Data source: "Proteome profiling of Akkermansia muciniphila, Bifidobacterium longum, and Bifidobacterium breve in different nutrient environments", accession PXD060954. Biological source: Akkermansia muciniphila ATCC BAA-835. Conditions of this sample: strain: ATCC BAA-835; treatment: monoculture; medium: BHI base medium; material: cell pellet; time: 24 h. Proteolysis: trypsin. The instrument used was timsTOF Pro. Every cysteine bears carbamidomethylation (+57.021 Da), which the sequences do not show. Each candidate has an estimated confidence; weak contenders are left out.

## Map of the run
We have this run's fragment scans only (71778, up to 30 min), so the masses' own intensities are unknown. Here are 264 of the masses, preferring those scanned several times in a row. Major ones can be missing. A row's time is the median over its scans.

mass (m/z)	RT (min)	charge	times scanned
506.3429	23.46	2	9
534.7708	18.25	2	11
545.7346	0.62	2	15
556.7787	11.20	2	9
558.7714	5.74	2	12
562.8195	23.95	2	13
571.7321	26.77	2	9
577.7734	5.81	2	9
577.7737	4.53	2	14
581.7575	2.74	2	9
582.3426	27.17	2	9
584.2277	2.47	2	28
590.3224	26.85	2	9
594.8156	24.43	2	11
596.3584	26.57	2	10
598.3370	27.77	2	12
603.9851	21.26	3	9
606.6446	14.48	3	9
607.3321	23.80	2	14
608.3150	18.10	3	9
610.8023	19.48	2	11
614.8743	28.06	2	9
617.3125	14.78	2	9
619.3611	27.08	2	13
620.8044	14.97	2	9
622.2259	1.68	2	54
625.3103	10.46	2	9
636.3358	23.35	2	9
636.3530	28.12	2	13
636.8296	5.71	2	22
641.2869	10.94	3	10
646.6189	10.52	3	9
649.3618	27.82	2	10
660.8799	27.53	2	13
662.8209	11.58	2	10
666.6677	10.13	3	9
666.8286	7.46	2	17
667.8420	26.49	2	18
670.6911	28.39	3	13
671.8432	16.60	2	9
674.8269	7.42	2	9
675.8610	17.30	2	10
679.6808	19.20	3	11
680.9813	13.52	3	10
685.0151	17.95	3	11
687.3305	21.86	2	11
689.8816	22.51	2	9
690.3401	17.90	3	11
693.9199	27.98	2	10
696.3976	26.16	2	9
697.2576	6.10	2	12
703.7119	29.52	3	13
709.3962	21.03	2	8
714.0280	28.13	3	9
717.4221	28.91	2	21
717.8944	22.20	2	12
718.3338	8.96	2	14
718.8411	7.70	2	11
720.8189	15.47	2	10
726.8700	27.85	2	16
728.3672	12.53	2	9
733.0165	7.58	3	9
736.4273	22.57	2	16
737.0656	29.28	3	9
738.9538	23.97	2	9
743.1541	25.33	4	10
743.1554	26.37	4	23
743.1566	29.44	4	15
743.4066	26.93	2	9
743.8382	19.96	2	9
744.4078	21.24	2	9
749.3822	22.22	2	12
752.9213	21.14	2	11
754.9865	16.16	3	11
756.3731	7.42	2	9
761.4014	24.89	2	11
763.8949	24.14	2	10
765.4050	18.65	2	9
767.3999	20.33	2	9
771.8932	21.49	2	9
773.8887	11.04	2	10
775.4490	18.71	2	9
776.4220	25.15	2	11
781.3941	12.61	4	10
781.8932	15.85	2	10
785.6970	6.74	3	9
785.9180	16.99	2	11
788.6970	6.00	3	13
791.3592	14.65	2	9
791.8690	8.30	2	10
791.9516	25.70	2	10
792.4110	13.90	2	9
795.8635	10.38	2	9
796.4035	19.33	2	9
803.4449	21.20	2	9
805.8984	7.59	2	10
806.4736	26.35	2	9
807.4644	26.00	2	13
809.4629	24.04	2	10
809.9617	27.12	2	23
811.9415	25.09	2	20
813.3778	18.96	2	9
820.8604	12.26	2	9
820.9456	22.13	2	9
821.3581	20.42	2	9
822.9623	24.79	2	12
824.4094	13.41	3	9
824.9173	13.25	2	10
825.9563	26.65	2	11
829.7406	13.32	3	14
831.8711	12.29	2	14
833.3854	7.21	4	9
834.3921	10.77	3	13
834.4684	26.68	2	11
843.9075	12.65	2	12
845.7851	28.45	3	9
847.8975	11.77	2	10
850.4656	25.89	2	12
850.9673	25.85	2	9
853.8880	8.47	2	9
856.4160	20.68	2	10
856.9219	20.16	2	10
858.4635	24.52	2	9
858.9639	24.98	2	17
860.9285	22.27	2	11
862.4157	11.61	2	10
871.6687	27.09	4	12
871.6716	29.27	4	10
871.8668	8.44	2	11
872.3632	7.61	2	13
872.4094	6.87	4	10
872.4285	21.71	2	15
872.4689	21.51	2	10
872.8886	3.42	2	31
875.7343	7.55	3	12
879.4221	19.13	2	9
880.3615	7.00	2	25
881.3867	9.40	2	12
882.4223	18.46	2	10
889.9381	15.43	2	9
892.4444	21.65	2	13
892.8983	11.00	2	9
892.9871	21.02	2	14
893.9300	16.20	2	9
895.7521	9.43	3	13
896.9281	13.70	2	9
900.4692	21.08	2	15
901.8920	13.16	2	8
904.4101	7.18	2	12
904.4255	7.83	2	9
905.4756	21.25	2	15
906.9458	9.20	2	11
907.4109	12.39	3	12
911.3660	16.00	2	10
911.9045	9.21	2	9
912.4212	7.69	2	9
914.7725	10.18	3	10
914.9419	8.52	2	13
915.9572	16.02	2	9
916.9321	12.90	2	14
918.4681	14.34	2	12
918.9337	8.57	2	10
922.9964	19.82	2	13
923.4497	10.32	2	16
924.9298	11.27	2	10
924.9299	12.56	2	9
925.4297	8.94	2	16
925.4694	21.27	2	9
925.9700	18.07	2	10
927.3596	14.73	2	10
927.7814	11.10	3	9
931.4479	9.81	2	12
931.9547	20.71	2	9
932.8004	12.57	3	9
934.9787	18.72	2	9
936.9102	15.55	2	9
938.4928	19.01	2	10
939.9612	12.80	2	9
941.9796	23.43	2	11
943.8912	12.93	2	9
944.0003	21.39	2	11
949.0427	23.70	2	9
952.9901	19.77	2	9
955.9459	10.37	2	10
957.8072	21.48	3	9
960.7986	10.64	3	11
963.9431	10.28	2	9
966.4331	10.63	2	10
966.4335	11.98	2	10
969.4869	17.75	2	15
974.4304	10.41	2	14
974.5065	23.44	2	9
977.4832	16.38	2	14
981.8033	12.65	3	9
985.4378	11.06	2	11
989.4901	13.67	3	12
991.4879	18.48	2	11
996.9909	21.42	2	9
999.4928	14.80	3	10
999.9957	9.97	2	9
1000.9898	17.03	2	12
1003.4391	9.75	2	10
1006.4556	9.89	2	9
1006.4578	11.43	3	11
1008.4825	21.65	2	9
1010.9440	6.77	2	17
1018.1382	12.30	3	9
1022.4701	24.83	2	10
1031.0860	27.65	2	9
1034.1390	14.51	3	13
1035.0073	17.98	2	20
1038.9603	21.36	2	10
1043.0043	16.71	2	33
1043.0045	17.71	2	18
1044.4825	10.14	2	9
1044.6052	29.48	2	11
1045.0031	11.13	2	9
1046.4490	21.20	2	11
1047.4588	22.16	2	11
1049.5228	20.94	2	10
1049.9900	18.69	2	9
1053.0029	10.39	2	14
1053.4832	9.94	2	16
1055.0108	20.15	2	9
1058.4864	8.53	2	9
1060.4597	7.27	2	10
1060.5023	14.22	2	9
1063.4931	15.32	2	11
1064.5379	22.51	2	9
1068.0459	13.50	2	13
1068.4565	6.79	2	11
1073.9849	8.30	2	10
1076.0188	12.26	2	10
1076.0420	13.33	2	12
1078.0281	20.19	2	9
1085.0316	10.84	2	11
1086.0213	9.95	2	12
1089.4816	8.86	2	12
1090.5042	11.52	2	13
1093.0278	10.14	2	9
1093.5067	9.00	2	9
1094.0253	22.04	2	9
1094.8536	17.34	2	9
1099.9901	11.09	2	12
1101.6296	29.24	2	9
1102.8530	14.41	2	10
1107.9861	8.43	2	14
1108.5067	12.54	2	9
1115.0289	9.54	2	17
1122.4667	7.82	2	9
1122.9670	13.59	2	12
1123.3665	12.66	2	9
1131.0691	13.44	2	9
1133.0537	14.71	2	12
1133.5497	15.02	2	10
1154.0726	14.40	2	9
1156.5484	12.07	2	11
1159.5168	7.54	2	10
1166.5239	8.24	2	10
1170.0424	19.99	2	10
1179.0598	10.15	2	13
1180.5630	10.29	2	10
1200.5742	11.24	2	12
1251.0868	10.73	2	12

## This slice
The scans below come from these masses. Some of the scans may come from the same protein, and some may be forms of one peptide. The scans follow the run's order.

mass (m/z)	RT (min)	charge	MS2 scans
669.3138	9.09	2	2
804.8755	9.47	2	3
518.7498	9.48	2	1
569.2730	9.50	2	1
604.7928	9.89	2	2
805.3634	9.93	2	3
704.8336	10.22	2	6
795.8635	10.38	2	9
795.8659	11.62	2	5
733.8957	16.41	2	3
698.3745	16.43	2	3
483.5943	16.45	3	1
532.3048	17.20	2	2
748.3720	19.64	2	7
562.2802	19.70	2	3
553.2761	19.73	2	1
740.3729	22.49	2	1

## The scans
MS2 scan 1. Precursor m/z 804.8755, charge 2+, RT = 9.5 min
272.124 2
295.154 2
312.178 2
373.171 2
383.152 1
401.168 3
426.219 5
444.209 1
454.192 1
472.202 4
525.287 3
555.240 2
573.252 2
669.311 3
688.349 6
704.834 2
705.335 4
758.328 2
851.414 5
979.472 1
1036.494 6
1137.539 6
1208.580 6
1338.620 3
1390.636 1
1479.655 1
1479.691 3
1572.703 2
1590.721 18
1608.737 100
Proposed peptide: EAAEATGQYYVNHR
Conf.: 99%
What each peak is: {"312.178": "y2", "426.219": "y3", "525.287": "y4", "688.349": "y5", "851.414": "y6", "979.472": "y7", "1036.494": "y8", "1137.539": "y9", "1208.580": "y10", "669.311": "y11²⁺", "704.834": "y12²⁺", "1479.691": "y13", "272.124": "b3", "401.168": "b4", "472.202": "b5", "573.252": "b6", "758.328": "b8", "295.154": "y2-NH3", "1390.636": "y12-H2O", "383.152": "b4-H2O", "454.192": "b5-H2O", "555.240": "b6-H2O", "373.171": "a4", "444.209": "a5", "1608.737": "precursor"}

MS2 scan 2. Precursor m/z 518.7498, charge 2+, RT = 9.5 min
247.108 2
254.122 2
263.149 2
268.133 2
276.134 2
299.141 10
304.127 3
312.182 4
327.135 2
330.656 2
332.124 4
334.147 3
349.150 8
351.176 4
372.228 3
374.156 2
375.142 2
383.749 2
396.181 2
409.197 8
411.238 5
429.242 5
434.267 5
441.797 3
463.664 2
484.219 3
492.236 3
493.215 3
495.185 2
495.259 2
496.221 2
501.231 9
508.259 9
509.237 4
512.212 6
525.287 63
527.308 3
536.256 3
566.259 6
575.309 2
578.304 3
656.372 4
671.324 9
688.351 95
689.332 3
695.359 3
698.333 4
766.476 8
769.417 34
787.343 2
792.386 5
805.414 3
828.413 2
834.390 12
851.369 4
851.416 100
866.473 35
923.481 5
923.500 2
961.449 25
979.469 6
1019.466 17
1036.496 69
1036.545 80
Against scan 1, the neutral mass is about 572.25 Da lighter. Shared peaks include that scan's y2, y4, y5, y6 and y7.
Proposed peptide: GQYYVNHR
Conf.: 99%
What each peak is: {"312.182": "y2", "525.287": "y4", "263.149": "y4²⁺", "688.351": "y5", "851.416": "y6", "979.469": "y7", "349.150": "b3", "512.212": "b4", "409.197": "y3-NH3", "508.259": "y4-NH3", "671.324": "y5-NH3", "834.390": "y6-NH3", "332.124": "b3-NH3", "495.185": "b4-NH3", "484.219": "a4", "1036.496": "precursor", "299.141": "int YY-CO", "327.135": "int YY", "351.176": "int VNH"}

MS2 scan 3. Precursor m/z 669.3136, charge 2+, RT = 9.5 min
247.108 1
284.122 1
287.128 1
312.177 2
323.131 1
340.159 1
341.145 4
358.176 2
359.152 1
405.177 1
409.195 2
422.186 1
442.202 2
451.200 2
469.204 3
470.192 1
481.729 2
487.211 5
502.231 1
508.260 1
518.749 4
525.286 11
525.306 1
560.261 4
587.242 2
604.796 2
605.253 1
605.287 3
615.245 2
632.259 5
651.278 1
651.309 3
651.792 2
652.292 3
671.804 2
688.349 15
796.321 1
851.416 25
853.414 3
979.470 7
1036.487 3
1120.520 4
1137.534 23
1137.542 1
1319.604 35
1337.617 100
Against scan 1, the neutral mass is about 271.12 Da lighter. Shared peaks include that scan's y2, y4, y5, y6, y7, y8 and y9. Shifted by that mass: scan 1's b8 to 487.211 (b5 here).
Proposed peptide: EATGQYYVNHR
Conf.: 99%
What each peak is: {"312.177": "y2", "525.286": "y4", "688.349": "y5", "851.416": "y6", "979.470": "y7", "1036.487": "y8", "518.749": "y8²⁺", "1137.542": "y9", "604.796": "y10²⁺", "359.152": "b4", "487.211": "b5", "409.195": "y3-NH3", "508.260": "y4-NH3", "481.729": "y7-NH3²⁺", "1120.520": "y9-NH3", "560.261": "y9-H2O²⁺", "284.122": "b3-H2O", "341.145": "b4-H2O", "469.204": "b5-H2O", "470.192": "b5-NH3", "632.259": "b6-H2O", "1337.617": "precursor"}

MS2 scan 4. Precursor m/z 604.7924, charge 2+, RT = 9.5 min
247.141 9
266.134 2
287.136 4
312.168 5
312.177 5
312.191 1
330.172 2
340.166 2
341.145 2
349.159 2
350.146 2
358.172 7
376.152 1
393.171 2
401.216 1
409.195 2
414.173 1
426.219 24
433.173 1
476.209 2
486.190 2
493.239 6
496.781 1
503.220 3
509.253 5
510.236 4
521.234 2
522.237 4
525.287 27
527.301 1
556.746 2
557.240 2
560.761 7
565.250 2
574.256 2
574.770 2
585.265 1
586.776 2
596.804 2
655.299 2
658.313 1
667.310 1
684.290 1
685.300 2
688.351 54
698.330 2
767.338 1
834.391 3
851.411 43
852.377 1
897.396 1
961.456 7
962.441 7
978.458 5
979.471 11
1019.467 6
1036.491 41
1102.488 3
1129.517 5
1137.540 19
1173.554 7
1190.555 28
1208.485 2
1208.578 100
Compared with scan 3, the neutral mass is about 129.04 Da lighter. The peaks in common include scan 3's y2, y4, y5, y6, y7, y8 and y9. Shifted by that mass: that scan's b5 to 358.172 (b4 here).
Proposed peptide: ATGQYYVNHR
Conf.: 99%
What each peak is: {"312.177": "y2", "426.219": "y3", "525.287": "y4", "688.351": "y5", "851.411": "y6", "979.471": "y7", "1036.491": "y8", "1137.540": "y9", "358.172": "b4", "521.234": "b5", "684.290": "b6", "409.195": "y3-NH3", "834.391": "y6-NH3", "962.441": "y7-NH3", "1019.467": "y8-NH3", "510.236": "y8-NH3²⁺", "560.761": "y9-NH3²⁺", "341.145": "b4-NH3", "503.220": "b5-H2O", "493.239": "a5", "1208.578": "precursor", "287.136": "int TGQ"}

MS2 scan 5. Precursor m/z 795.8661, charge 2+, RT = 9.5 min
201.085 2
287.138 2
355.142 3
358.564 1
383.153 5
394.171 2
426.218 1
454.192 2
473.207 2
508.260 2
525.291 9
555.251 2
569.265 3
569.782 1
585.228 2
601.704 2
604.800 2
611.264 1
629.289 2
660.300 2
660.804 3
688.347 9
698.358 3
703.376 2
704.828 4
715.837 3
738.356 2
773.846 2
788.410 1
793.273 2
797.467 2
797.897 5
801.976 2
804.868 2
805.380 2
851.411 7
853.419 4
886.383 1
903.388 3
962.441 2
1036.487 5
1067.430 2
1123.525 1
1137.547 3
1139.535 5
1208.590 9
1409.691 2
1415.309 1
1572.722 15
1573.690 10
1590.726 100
Compared with scan 1, this peptide measures about 18.02 Da lighter. Recurring here: that scan's y3, y4, y5, y6, y8, y9 and y10. Shifted by that mass, divided by the ion's charge: that scan's b4 to 383.153, b5 to 454.192, y11²⁺ to 660.300.
Proposed peptide: EAAE(-18.01)ATGQYYVNHR
Conf.: 60%
Other contenders: E(-18.01)AAEATGQYYVNHR, 25%
Same sequence; the site is what is uncertain.
What each peak is, taking the likeliest candidate: {"426.218": "y3", "525.291": "y4", "688.347": "y5", "851.411": "y6", "1036.487": "y8", "1137.547": "y9", "569.265": "y9²⁺", "1208.590": "y10", "604.800": "y10²⁺", "660.300": "y11²⁺", "201.085": "b2", "383.153": "b4", "454.192": "b5", "555.251": "b6", "903.388": "b9", "508.260": "y4-NH3", "962.441": "y7-NH3", "1590.726": "precursor", "660.804": "y11²⁺ isotope"}

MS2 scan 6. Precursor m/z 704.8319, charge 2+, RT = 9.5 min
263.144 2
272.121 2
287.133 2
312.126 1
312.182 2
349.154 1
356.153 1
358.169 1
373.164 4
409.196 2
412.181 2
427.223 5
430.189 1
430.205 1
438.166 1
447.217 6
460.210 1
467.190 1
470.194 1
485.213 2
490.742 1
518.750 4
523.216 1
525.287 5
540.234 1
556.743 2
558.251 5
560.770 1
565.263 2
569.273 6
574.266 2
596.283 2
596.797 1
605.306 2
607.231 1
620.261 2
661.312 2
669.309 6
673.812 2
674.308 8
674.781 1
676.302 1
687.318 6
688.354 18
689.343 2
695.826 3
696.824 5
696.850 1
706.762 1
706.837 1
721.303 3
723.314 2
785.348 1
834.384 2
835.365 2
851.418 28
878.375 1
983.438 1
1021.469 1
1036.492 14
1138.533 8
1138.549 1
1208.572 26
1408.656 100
Against scan 3, this peptide measures about 71.04 Da heavier. Recurring here: that scan's y2, y4, y5, y6, y8 and y8²⁺. Shifted by that mass: scan 3's b4 to 430.189 (b5 here), b5 to 558.251 (b6 here), y9 to 1208.572 (y10 here).
Proposed peptide: AEATGQYYVNHR
Conf.: 99%
What each peak is: {"312.182": "y2", "525.287": "y4", "688.354": "y5", "851.418": "y6", "1036.492": "y8", "518.750": "y8²⁺", "569.273": "y9²⁺", "1208.572": "y10", "669.309": "y11²⁺", "272.121": "b3", "430.189": "b5", "558.251": "b6", "721.303": "b7", "983.438": "b9", "409.196": "y3-NH3", "834.384": "y6-NH3", "560.770": "y9-NH3²⁺", "596.283": "y10-NH3²⁺", "412.181": "b5-H2O", "540.234": "b6-H2O", "695.826": "precursor-H2O²⁺", "1408.656": "precursor", "287.133": "int TGQ", "358.169": "int ATGQ"}

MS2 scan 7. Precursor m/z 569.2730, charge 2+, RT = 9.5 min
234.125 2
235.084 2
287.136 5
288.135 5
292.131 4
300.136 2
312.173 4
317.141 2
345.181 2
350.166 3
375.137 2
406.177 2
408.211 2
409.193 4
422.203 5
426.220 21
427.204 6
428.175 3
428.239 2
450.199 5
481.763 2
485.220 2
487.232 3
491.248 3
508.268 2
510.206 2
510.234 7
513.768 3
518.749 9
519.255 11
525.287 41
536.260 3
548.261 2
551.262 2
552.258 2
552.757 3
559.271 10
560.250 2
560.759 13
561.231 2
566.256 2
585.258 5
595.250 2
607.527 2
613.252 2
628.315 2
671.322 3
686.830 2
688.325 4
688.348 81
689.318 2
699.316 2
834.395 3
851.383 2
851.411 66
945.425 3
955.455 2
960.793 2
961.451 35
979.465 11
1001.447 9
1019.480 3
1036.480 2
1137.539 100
Relative to scan 4, the neutral mass is about 71.04 Da lighter. The peaks in common include that scan's y2, y3, y4, y5, y6, y7 and y8. Moved by the same mass: scan 4's b4 to 287.136 (b3 here), b5 to 450.199 (b4 here), b6 to 613.252 (b5 here).
Proposed peptide: TGQYYVNHR
Conf.: 99%
What each peak is: {"312.173": "y2", "426.220": "y3", "525.287": "y4", "688.348": "y5", "851.411": "y6", "979.465": "y7", "1036.480": "y8", "518.749": "y8²⁺", "287.136": "b3", "450.199": "b4", "613.252": "b5", "408.211": "y3-H2O", "409.193": "y3-NH3", "508.268": "y4-NH3", "671.322": "y5-NH3", "834.395": "y6-NH3", "1019.480": "y8-NH3", "510.234": "y8-NH3²⁺", "595.250": "b5-H2O", "945.425": "b8-H2O", "422.203": "a4", "560.759": "precursor-NH3²⁺", "1137.539": "precursor", "519.255": "y8²⁺ isotope"}

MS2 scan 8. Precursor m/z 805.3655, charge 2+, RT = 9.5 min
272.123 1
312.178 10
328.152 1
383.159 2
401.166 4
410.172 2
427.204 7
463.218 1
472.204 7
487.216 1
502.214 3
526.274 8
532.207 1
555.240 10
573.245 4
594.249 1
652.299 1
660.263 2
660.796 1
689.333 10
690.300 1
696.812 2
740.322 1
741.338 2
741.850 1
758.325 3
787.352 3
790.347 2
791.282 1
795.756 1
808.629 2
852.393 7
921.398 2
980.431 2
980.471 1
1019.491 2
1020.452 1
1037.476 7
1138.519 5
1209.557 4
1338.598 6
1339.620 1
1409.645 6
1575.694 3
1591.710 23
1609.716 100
Relative to scan 1, the neutral mass is about 0.98 Da heavier. Shared peaks include scan 1's b3, b4, b5, b6, b8 and y2. Moved by the same mass: that scan's y3 to 427.204, y4 to 526.274, y5 to 689.333, y6 to 852.393, y7 to 980.471.
Proposed peptide: EAAEATGQYYVN(+0.98)HR
Conf.: 99%
What each peak is: {"312.178": "y2", "427.204": "y3", "526.274": "y4", "689.333": "y5", "852.393": "y6", "980.471": "y7", "1037.476": "y8", "1138.519": "y9", "1209.557": "y10", "1338.598": "y11", "1409.645": "y12", "272.123": "b3", "401.166": "b4", "472.204": "b5", "573.245": "b6", "758.325": "b8", "921.398": "b9", "410.172": "y3-NH3", "1020.452": "y8-NH3", "660.796": "y11-H2O²⁺", "696.812": "y12-NH3²⁺", "383.159": "b4-H2O", "555.240": "b6-H2O", "740.322": "b8-H2O", "1609.716": "precursor"}

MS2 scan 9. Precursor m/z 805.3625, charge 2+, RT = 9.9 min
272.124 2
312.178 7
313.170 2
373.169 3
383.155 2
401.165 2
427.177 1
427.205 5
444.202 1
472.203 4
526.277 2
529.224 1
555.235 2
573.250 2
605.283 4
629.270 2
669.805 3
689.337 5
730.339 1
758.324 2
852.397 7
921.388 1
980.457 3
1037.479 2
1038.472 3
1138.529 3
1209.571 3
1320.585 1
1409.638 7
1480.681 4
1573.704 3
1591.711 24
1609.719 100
Same precursor as scan 8 and at about the same time. Recurring here: that scan's y4, y5, y6, y7, y8, y9, y10 and y12.
Proposed peptide: EAAEATGQYYVN(+0.98)HR
Conf.: 99%
What each peak is: {"312.178": "y2", "427.205": "y3", "526.277": "y4", "689.337": "y5", "852.397": "y6", "980.457": "y7", "1037.479": "y8", "1138.529": "y9", "1209.571": "y10", "605.283": "y10²⁺", "669.805": "y11²⁺", "1409.638": "y12", "1480.681": "y13", "272.124": "b3", "401.165": "b4", "472.203": "b5", "573.250": "b6", "758.324": "b8", "921.388": "b9", "1320.585": "y11-H2O", "383.155": "b4-H2O", "555.235": "b6-H2O", "373.169": "a4", "730.339": "a8", "1609.719": "precursor"}

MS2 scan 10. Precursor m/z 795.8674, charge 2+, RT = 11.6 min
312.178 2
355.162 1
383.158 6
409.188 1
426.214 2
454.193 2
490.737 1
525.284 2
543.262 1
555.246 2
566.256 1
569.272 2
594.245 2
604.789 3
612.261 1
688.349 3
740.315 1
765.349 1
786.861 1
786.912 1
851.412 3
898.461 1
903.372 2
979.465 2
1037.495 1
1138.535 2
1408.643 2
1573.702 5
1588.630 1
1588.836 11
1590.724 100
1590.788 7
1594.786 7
Against scan 1, this peptide measures about 18.02 Da lighter. The peaks in common include scan 1's y2, y3, y4, y5, y6 and y7. Moved by the same mass: that scan's b4 to 383.158, b5 to 454.193, b6 to 555.246, b8 to 740.315.
Proposed peptide: (-18.01)-EAAEATGQYYVNHR
Conf.: 75%
What each peak is: {"312.178": "y2", "426.214": "y3", "525.284": "y4", "688.349": "y5", "851.412": "y6", "979.465": "y7", "569.272": "y9²⁺", "604.789": "y10²⁺", "1408.643": "y12", "383.158": "b4", "454.193": "b5", "555.246": "b6", "612.261": "b7", "740.315": "b8", "903.372": "b9", "409.188": "y3-NH3", "594.245": "b7-H2O", "355.162": "a4", "786.861": "precursor-H2O²⁺", "1590.724": "precursor"}

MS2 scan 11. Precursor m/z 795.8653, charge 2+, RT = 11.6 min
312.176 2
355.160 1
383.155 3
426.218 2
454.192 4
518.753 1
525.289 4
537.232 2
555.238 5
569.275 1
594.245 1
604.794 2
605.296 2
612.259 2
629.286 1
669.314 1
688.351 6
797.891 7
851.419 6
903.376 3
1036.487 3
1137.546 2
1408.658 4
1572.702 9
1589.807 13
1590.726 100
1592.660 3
Proposed peptide: no reliable match

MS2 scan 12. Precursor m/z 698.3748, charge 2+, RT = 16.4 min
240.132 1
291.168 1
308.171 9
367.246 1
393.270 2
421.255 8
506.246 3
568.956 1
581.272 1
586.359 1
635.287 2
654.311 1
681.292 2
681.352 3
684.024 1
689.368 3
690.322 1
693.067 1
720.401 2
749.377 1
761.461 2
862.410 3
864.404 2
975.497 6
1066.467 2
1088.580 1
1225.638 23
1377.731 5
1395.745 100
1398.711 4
Proposed peptide: GIHIINLEETEK
Conf.: 99%
What each peak is: {"506.246": "y4", "635.287": "y5", "862.410": "y7", "975.497": "y8", "1088.580": "y9", "1225.638": "y10", "308.171": "b3", "421.255": "b4", "761.461": "b7", "689.368": "precursor-H2O²⁺", "1395.745": "precursor"}

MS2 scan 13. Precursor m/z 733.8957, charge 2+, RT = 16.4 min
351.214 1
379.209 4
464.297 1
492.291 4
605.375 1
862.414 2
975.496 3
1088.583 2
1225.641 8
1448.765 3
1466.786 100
Compared with scan 12, the neutral mass is about 71.04 Da heavier. Shared peaks include scan 12's y7, y8, y9 and y10. Moved by the same mass: scan 12's b3 to 379.209 (b4 here), b4 to 492.291 (b5 here).
Proposed peptide: AGIHIINLEETEK
Conf.: 90%
What each peak is: {"862.414": "y7", "975.496": "y8", "1088.583": "y9", "1225.641": "y10", "379.209": "b4", "492.291": "b5", "605.375": "b6", "351.214": "a4", "464.297": "a5", "1466.786": "precursor"}

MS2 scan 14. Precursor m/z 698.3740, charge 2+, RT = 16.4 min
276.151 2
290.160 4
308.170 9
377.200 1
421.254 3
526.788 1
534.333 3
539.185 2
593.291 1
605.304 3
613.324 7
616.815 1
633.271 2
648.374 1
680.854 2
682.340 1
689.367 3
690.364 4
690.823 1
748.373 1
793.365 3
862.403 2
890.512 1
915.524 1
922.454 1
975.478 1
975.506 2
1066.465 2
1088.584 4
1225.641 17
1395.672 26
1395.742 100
Same precursor as scan 12 and at about the same time. Recurring here: scan 12's b3, b4, y7, y8, y9 and y10.
Proposed peptide: GIHIINLEETEK
Conf.: 99%
What each peak is: {"276.151": "y2", "377.200": "y3", "748.373": "y6", "862.403": "y7", "975.506": "y8", "1088.584": "y9", "1225.641": "y10", "613.324": "y10²⁺", "308.170": "b3", "421.254": "b4", "534.333": "b5", "648.374": "b6", "890.512": "b8", "290.160": "b3-H2O", "616.815": "b11-NH3²⁺", "689.367": "precursor-H2O²⁺", "1395.742": "precursor"}

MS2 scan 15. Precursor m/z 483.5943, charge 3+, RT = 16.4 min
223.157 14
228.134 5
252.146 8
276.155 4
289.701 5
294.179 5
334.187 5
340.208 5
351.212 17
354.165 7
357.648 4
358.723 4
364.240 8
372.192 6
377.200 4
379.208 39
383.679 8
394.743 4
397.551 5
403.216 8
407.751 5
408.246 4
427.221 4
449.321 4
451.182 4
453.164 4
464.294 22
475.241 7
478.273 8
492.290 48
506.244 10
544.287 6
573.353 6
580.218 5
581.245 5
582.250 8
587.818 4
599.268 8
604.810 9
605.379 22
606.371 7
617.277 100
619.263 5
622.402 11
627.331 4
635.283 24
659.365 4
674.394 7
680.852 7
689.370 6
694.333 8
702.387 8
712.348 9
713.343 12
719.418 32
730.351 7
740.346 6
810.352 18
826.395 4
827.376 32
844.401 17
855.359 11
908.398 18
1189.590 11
Compared with scan 13, this peptide measures about 18.02 Da lighter. Shared peaks include that scan's b4, b5 and b6. Moved by the same mass: scan 13's y7 to 844.401.
Proposed peptide: AGIHIINLE(-18.01)ETEK
Conf.: 85%
What each peak is: {"276.155": "y2", "377.200": "y3", "506.244": "y4", "617.277": "y5", "844.401": "y7", "403.216": "y10³⁺", "689.370": "y12²⁺", "379.208": "b4", "492.290": "b5", "605.379": "b6", "719.418": "b7", "599.268": "y5-H2O", "712.348": "y6-H2O", "826.395": "y7-H2O", "827.376": "y7-NH3", "680.852": "y12-NH3²⁺", "702.387": "b7-NH3", "407.751": "b8-H2O²⁺", "408.246": "b8-NH3²⁺", "351.212": "a4", "464.294": "a5", "228.134": "int IN", "354.165": "int LE(-18.01)E", "478.273": "int HIIN"}

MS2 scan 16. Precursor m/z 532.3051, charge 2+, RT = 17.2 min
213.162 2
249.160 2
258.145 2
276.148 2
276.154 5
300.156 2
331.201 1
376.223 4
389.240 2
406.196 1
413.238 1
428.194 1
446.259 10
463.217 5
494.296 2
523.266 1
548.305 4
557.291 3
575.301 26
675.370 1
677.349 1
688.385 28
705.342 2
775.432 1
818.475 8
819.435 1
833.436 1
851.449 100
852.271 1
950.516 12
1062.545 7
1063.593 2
Proposed peptide: LVYLEGIEK
Conf.: 99%
What each peak is: {"276.154": "y2", "389.240": "y3", "446.259": "y4", "575.301": "y5", "688.385": "y6", "851.449": "y7", "950.516": "y8", "213.162": "b2", "376.223": "b3", "675.370": "b6", "258.145": "y2-H2O", "557.291": "y5-H2O", "833.436": "y7-H2O", "300.156": "int LEG", "406.196": "int YLE", "413.238": "int LEGI", "463.217": "int YLEG"}

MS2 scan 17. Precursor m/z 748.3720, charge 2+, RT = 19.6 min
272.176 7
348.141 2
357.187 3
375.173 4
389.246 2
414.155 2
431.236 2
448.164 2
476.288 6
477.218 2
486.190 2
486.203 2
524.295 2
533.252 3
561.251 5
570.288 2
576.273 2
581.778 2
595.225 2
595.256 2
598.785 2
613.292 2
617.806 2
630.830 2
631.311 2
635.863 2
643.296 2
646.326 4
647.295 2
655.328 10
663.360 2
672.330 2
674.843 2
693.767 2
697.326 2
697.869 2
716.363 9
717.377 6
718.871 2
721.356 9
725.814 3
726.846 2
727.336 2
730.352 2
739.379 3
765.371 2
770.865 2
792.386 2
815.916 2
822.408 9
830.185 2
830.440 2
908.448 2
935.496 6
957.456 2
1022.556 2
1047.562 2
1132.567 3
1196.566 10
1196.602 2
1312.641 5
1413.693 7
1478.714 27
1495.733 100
Proposed peptide: WLGGM(+15.99)LTNMSTIR
Conf.: 99%
What each peak is: {"389.246": "y3", "476.288": "y4", "721.356": "y6", "822.408": "y7", "935.496": "y8", "570.288": "y10²⁺", "1196.566": "y11", "598.785": "y11²⁺", "655.328": "y12²⁺", "357.187": "b3", "561.251": "b5", "533.252": "y9-NH3²⁺", "1132.567": "y11-CH4SO", "646.326": "y12-H2O²⁺", "272.176": "a2", "716.363": "precursor-CH4SO²⁺", "739.379": "precursor-H2O²⁺", "1495.733": "precursor"}

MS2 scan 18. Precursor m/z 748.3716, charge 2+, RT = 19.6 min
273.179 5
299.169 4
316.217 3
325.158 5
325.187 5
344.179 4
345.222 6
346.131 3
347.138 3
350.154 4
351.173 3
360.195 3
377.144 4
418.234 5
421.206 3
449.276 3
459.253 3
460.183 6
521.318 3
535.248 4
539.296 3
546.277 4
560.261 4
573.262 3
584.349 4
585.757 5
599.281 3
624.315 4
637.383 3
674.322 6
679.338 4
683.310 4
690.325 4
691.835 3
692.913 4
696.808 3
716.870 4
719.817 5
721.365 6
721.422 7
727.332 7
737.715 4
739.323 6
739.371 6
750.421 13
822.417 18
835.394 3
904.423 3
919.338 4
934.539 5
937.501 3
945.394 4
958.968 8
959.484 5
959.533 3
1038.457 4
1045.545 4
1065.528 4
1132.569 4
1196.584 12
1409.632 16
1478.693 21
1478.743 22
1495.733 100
Same precursor as scan 17 and at about the same time. Recurring here: that scan's y6, y7 and y11.
Proposed peptide: WLGGM(+15.99)LTNMSTIR
Conf.: 90%
What each peak is: {"721.365": "y6", "822.417": "y7", "1196.584": "y11", "674.322": "b6", "459.253": "y4-NH3", "739.371": "precursor-H2O²⁺", "1495.733": "precursor"}

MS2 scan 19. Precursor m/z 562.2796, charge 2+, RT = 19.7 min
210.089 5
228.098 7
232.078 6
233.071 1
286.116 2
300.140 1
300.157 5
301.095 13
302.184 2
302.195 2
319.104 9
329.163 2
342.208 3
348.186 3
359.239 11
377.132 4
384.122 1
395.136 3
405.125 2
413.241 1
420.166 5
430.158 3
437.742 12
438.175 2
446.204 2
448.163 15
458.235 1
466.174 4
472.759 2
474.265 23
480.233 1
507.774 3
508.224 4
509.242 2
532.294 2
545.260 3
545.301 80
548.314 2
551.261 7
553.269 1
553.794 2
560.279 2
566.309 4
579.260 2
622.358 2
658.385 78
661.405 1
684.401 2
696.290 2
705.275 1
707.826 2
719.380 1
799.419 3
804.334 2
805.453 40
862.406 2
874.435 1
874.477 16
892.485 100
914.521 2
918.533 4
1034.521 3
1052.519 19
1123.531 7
Proposed peptide: ACSFLADLAR
Conf.: 99%
What each peak is: {"359.239": "y3", "474.265": "y4", "545.301": "y5", "658.385": "y6", "805.453": "y7", "892.485": "y8", "1052.519": "y9", "319.104": "b3", "466.174": "b4", "579.260": "b5", "342.208": "y3-NH3", "874.477": "y8-H2O", "437.742": "y8-H2O²⁺", "301.095": "b3-H2O", "448.163": "b4-H2O", "551.261": "a5", "553.269": "precursor-H2O²⁺", "395.136": "int CSF", "413.241": "int LADL", "508.224": "int CSFL"}

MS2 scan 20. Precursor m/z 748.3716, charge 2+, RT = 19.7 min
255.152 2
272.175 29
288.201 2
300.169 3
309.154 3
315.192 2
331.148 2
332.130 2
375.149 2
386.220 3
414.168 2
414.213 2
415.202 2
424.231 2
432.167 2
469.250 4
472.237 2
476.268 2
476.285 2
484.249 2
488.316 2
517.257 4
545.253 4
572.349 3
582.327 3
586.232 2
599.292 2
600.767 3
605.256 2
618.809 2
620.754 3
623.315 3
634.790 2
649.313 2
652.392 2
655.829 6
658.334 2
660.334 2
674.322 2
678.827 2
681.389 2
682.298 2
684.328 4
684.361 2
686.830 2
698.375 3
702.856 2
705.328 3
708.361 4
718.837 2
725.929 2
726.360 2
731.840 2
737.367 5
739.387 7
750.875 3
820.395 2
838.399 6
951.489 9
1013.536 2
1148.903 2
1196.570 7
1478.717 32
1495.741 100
Proposed peptide: WLGGMLTNM(+15.99)STIR
Conf.: 99%
What each peak is: {"288.201": "y2", "476.285": "y4", "623.315": "y5", "737.367": "y6", "838.399": "y7", "951.489": "y8", "1196.570": "y11", "300.169": "b2", "414.213": "b4", "545.253": "b5", "658.334": "b6", "820.395": "y7-H2O", "272.175": "a2", "386.220": "a4", "517.257": "a5", "1495.741": "precursor"}

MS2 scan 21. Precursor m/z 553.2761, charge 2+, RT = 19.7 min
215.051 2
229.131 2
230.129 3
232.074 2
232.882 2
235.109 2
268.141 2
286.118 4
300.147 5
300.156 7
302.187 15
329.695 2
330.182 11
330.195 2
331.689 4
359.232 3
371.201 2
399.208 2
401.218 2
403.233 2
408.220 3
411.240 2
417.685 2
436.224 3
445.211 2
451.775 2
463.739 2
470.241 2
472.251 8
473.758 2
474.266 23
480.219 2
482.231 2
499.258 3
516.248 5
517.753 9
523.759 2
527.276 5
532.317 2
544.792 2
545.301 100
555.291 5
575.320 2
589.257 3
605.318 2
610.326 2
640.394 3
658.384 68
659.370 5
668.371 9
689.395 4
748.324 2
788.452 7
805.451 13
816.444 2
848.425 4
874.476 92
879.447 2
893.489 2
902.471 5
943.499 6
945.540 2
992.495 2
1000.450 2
Against scan 19, this peptide measures about 18.01 Da lighter. The peaks in common include scan 19's y4, y5, y6 and y7. Shifted by that mass: scan 19's y8 to 874.476.
Proposed peptide: ACS(-18.01)FLADLAR
Conf.: 90%
What each peak is: {"474.266": "y4", "545.301": "y5", "658.384": "y6", "329.695": "y6²⁺", "805.451": "y7", "403.233": "y7²⁺", "874.476": "y8", "517.753": "y9²⁺", "232.074": "b2", "229.131": "y2-NH3", "401.218": "int S(-18.01)FLA"}

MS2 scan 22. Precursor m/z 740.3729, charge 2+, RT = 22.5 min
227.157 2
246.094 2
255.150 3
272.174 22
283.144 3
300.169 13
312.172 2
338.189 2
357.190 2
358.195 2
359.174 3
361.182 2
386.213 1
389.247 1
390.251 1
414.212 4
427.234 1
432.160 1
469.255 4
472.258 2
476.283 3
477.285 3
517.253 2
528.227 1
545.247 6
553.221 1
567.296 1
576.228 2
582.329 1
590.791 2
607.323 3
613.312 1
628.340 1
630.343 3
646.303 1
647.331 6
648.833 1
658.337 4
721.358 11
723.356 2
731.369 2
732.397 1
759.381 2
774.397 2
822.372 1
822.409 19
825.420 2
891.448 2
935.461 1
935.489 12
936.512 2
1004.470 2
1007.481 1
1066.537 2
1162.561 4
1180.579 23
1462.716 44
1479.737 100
Against scan 18, this peptide measures about 16.00 Da lighter. Shared peaks include that scan's y6 and y7. Moved by the same mass: scan 18's b6 to 658.337, y11 to 1180.579.
Proposed peptide: WLGGMLTNMSTIR
Conf.: 99%
What each peak is: {"389.247": "y3", "476.283": "y4", "607.323": "y5", "721.358": "y6", "361.182": "y6²⁺", "822.409": "y7", "935.489": "y8", "1066.537": "y9", "1180.579": "y11", "590.791": "y11²⁺", "647.331": "y12²⁺", "300.169": "b2", "357.190": "b3", "414.212": "b4", "545.247": "b5", "658.337": "b6", "759.381": "b7", "1004.470": "b9", "1162.561": "y11-H2O", "272.174": "a2", "517.253": "a5", "630.343": "a6", "731.369": "precursor-H2O²⁺", "1479.737": "precursor", "359.174": "int LGGM"}

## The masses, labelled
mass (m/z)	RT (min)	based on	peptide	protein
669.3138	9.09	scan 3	EATGQYYVNHR	rpsB
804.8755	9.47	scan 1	EAAEATGQYYVNHR	rpsB
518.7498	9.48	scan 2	GQYYVNHR	rpsB
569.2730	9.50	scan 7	TGQYYVNHR	rpsB
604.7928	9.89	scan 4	ATGQYYVNHR	rpsB
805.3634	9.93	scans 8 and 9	EAAEATGQYYVN(+0.98)HR	rpsB
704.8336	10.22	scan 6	AEATGQYYVNHR	rpsB
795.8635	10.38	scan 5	EAAE(-18.01)ATGQYYVNHR (site uncertain)	rpsB
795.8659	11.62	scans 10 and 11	(-18.01)-EAAEATGQYYVNHR (uncertain)	rpsB, if the peptide is right
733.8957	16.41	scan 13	AGIHIINLEETEK	rpsB
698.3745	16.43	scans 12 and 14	GIHIINLEETEK	rpsB
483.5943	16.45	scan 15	AGIHIINLE(-18.01)ETEK	rpsB
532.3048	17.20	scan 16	LVYLEGIEK	rpsB
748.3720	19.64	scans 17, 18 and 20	WLGGM(+15.99)LTNMSTIR	rpsB
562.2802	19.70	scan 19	ACSFLADLAR	rpsB
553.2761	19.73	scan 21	ACS(-18.01)FLADLAR	rpsB
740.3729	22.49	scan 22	WLGGMLTNMSTIR	rpsB

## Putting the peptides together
- Scans 1, 2, 3, 4, 5, 6, 7, 8, 9, 12, 13, 14, 15, 16, 17, 18, 19, 20, 21 and 22: 11 peptides of Small ribosomal subunit protein uS2 (rpsB, B2UPX6). These scans cover residues 36-48, 53-62, 82-108 and 114-122 of its 231 residues. Scan 10 may belong here too.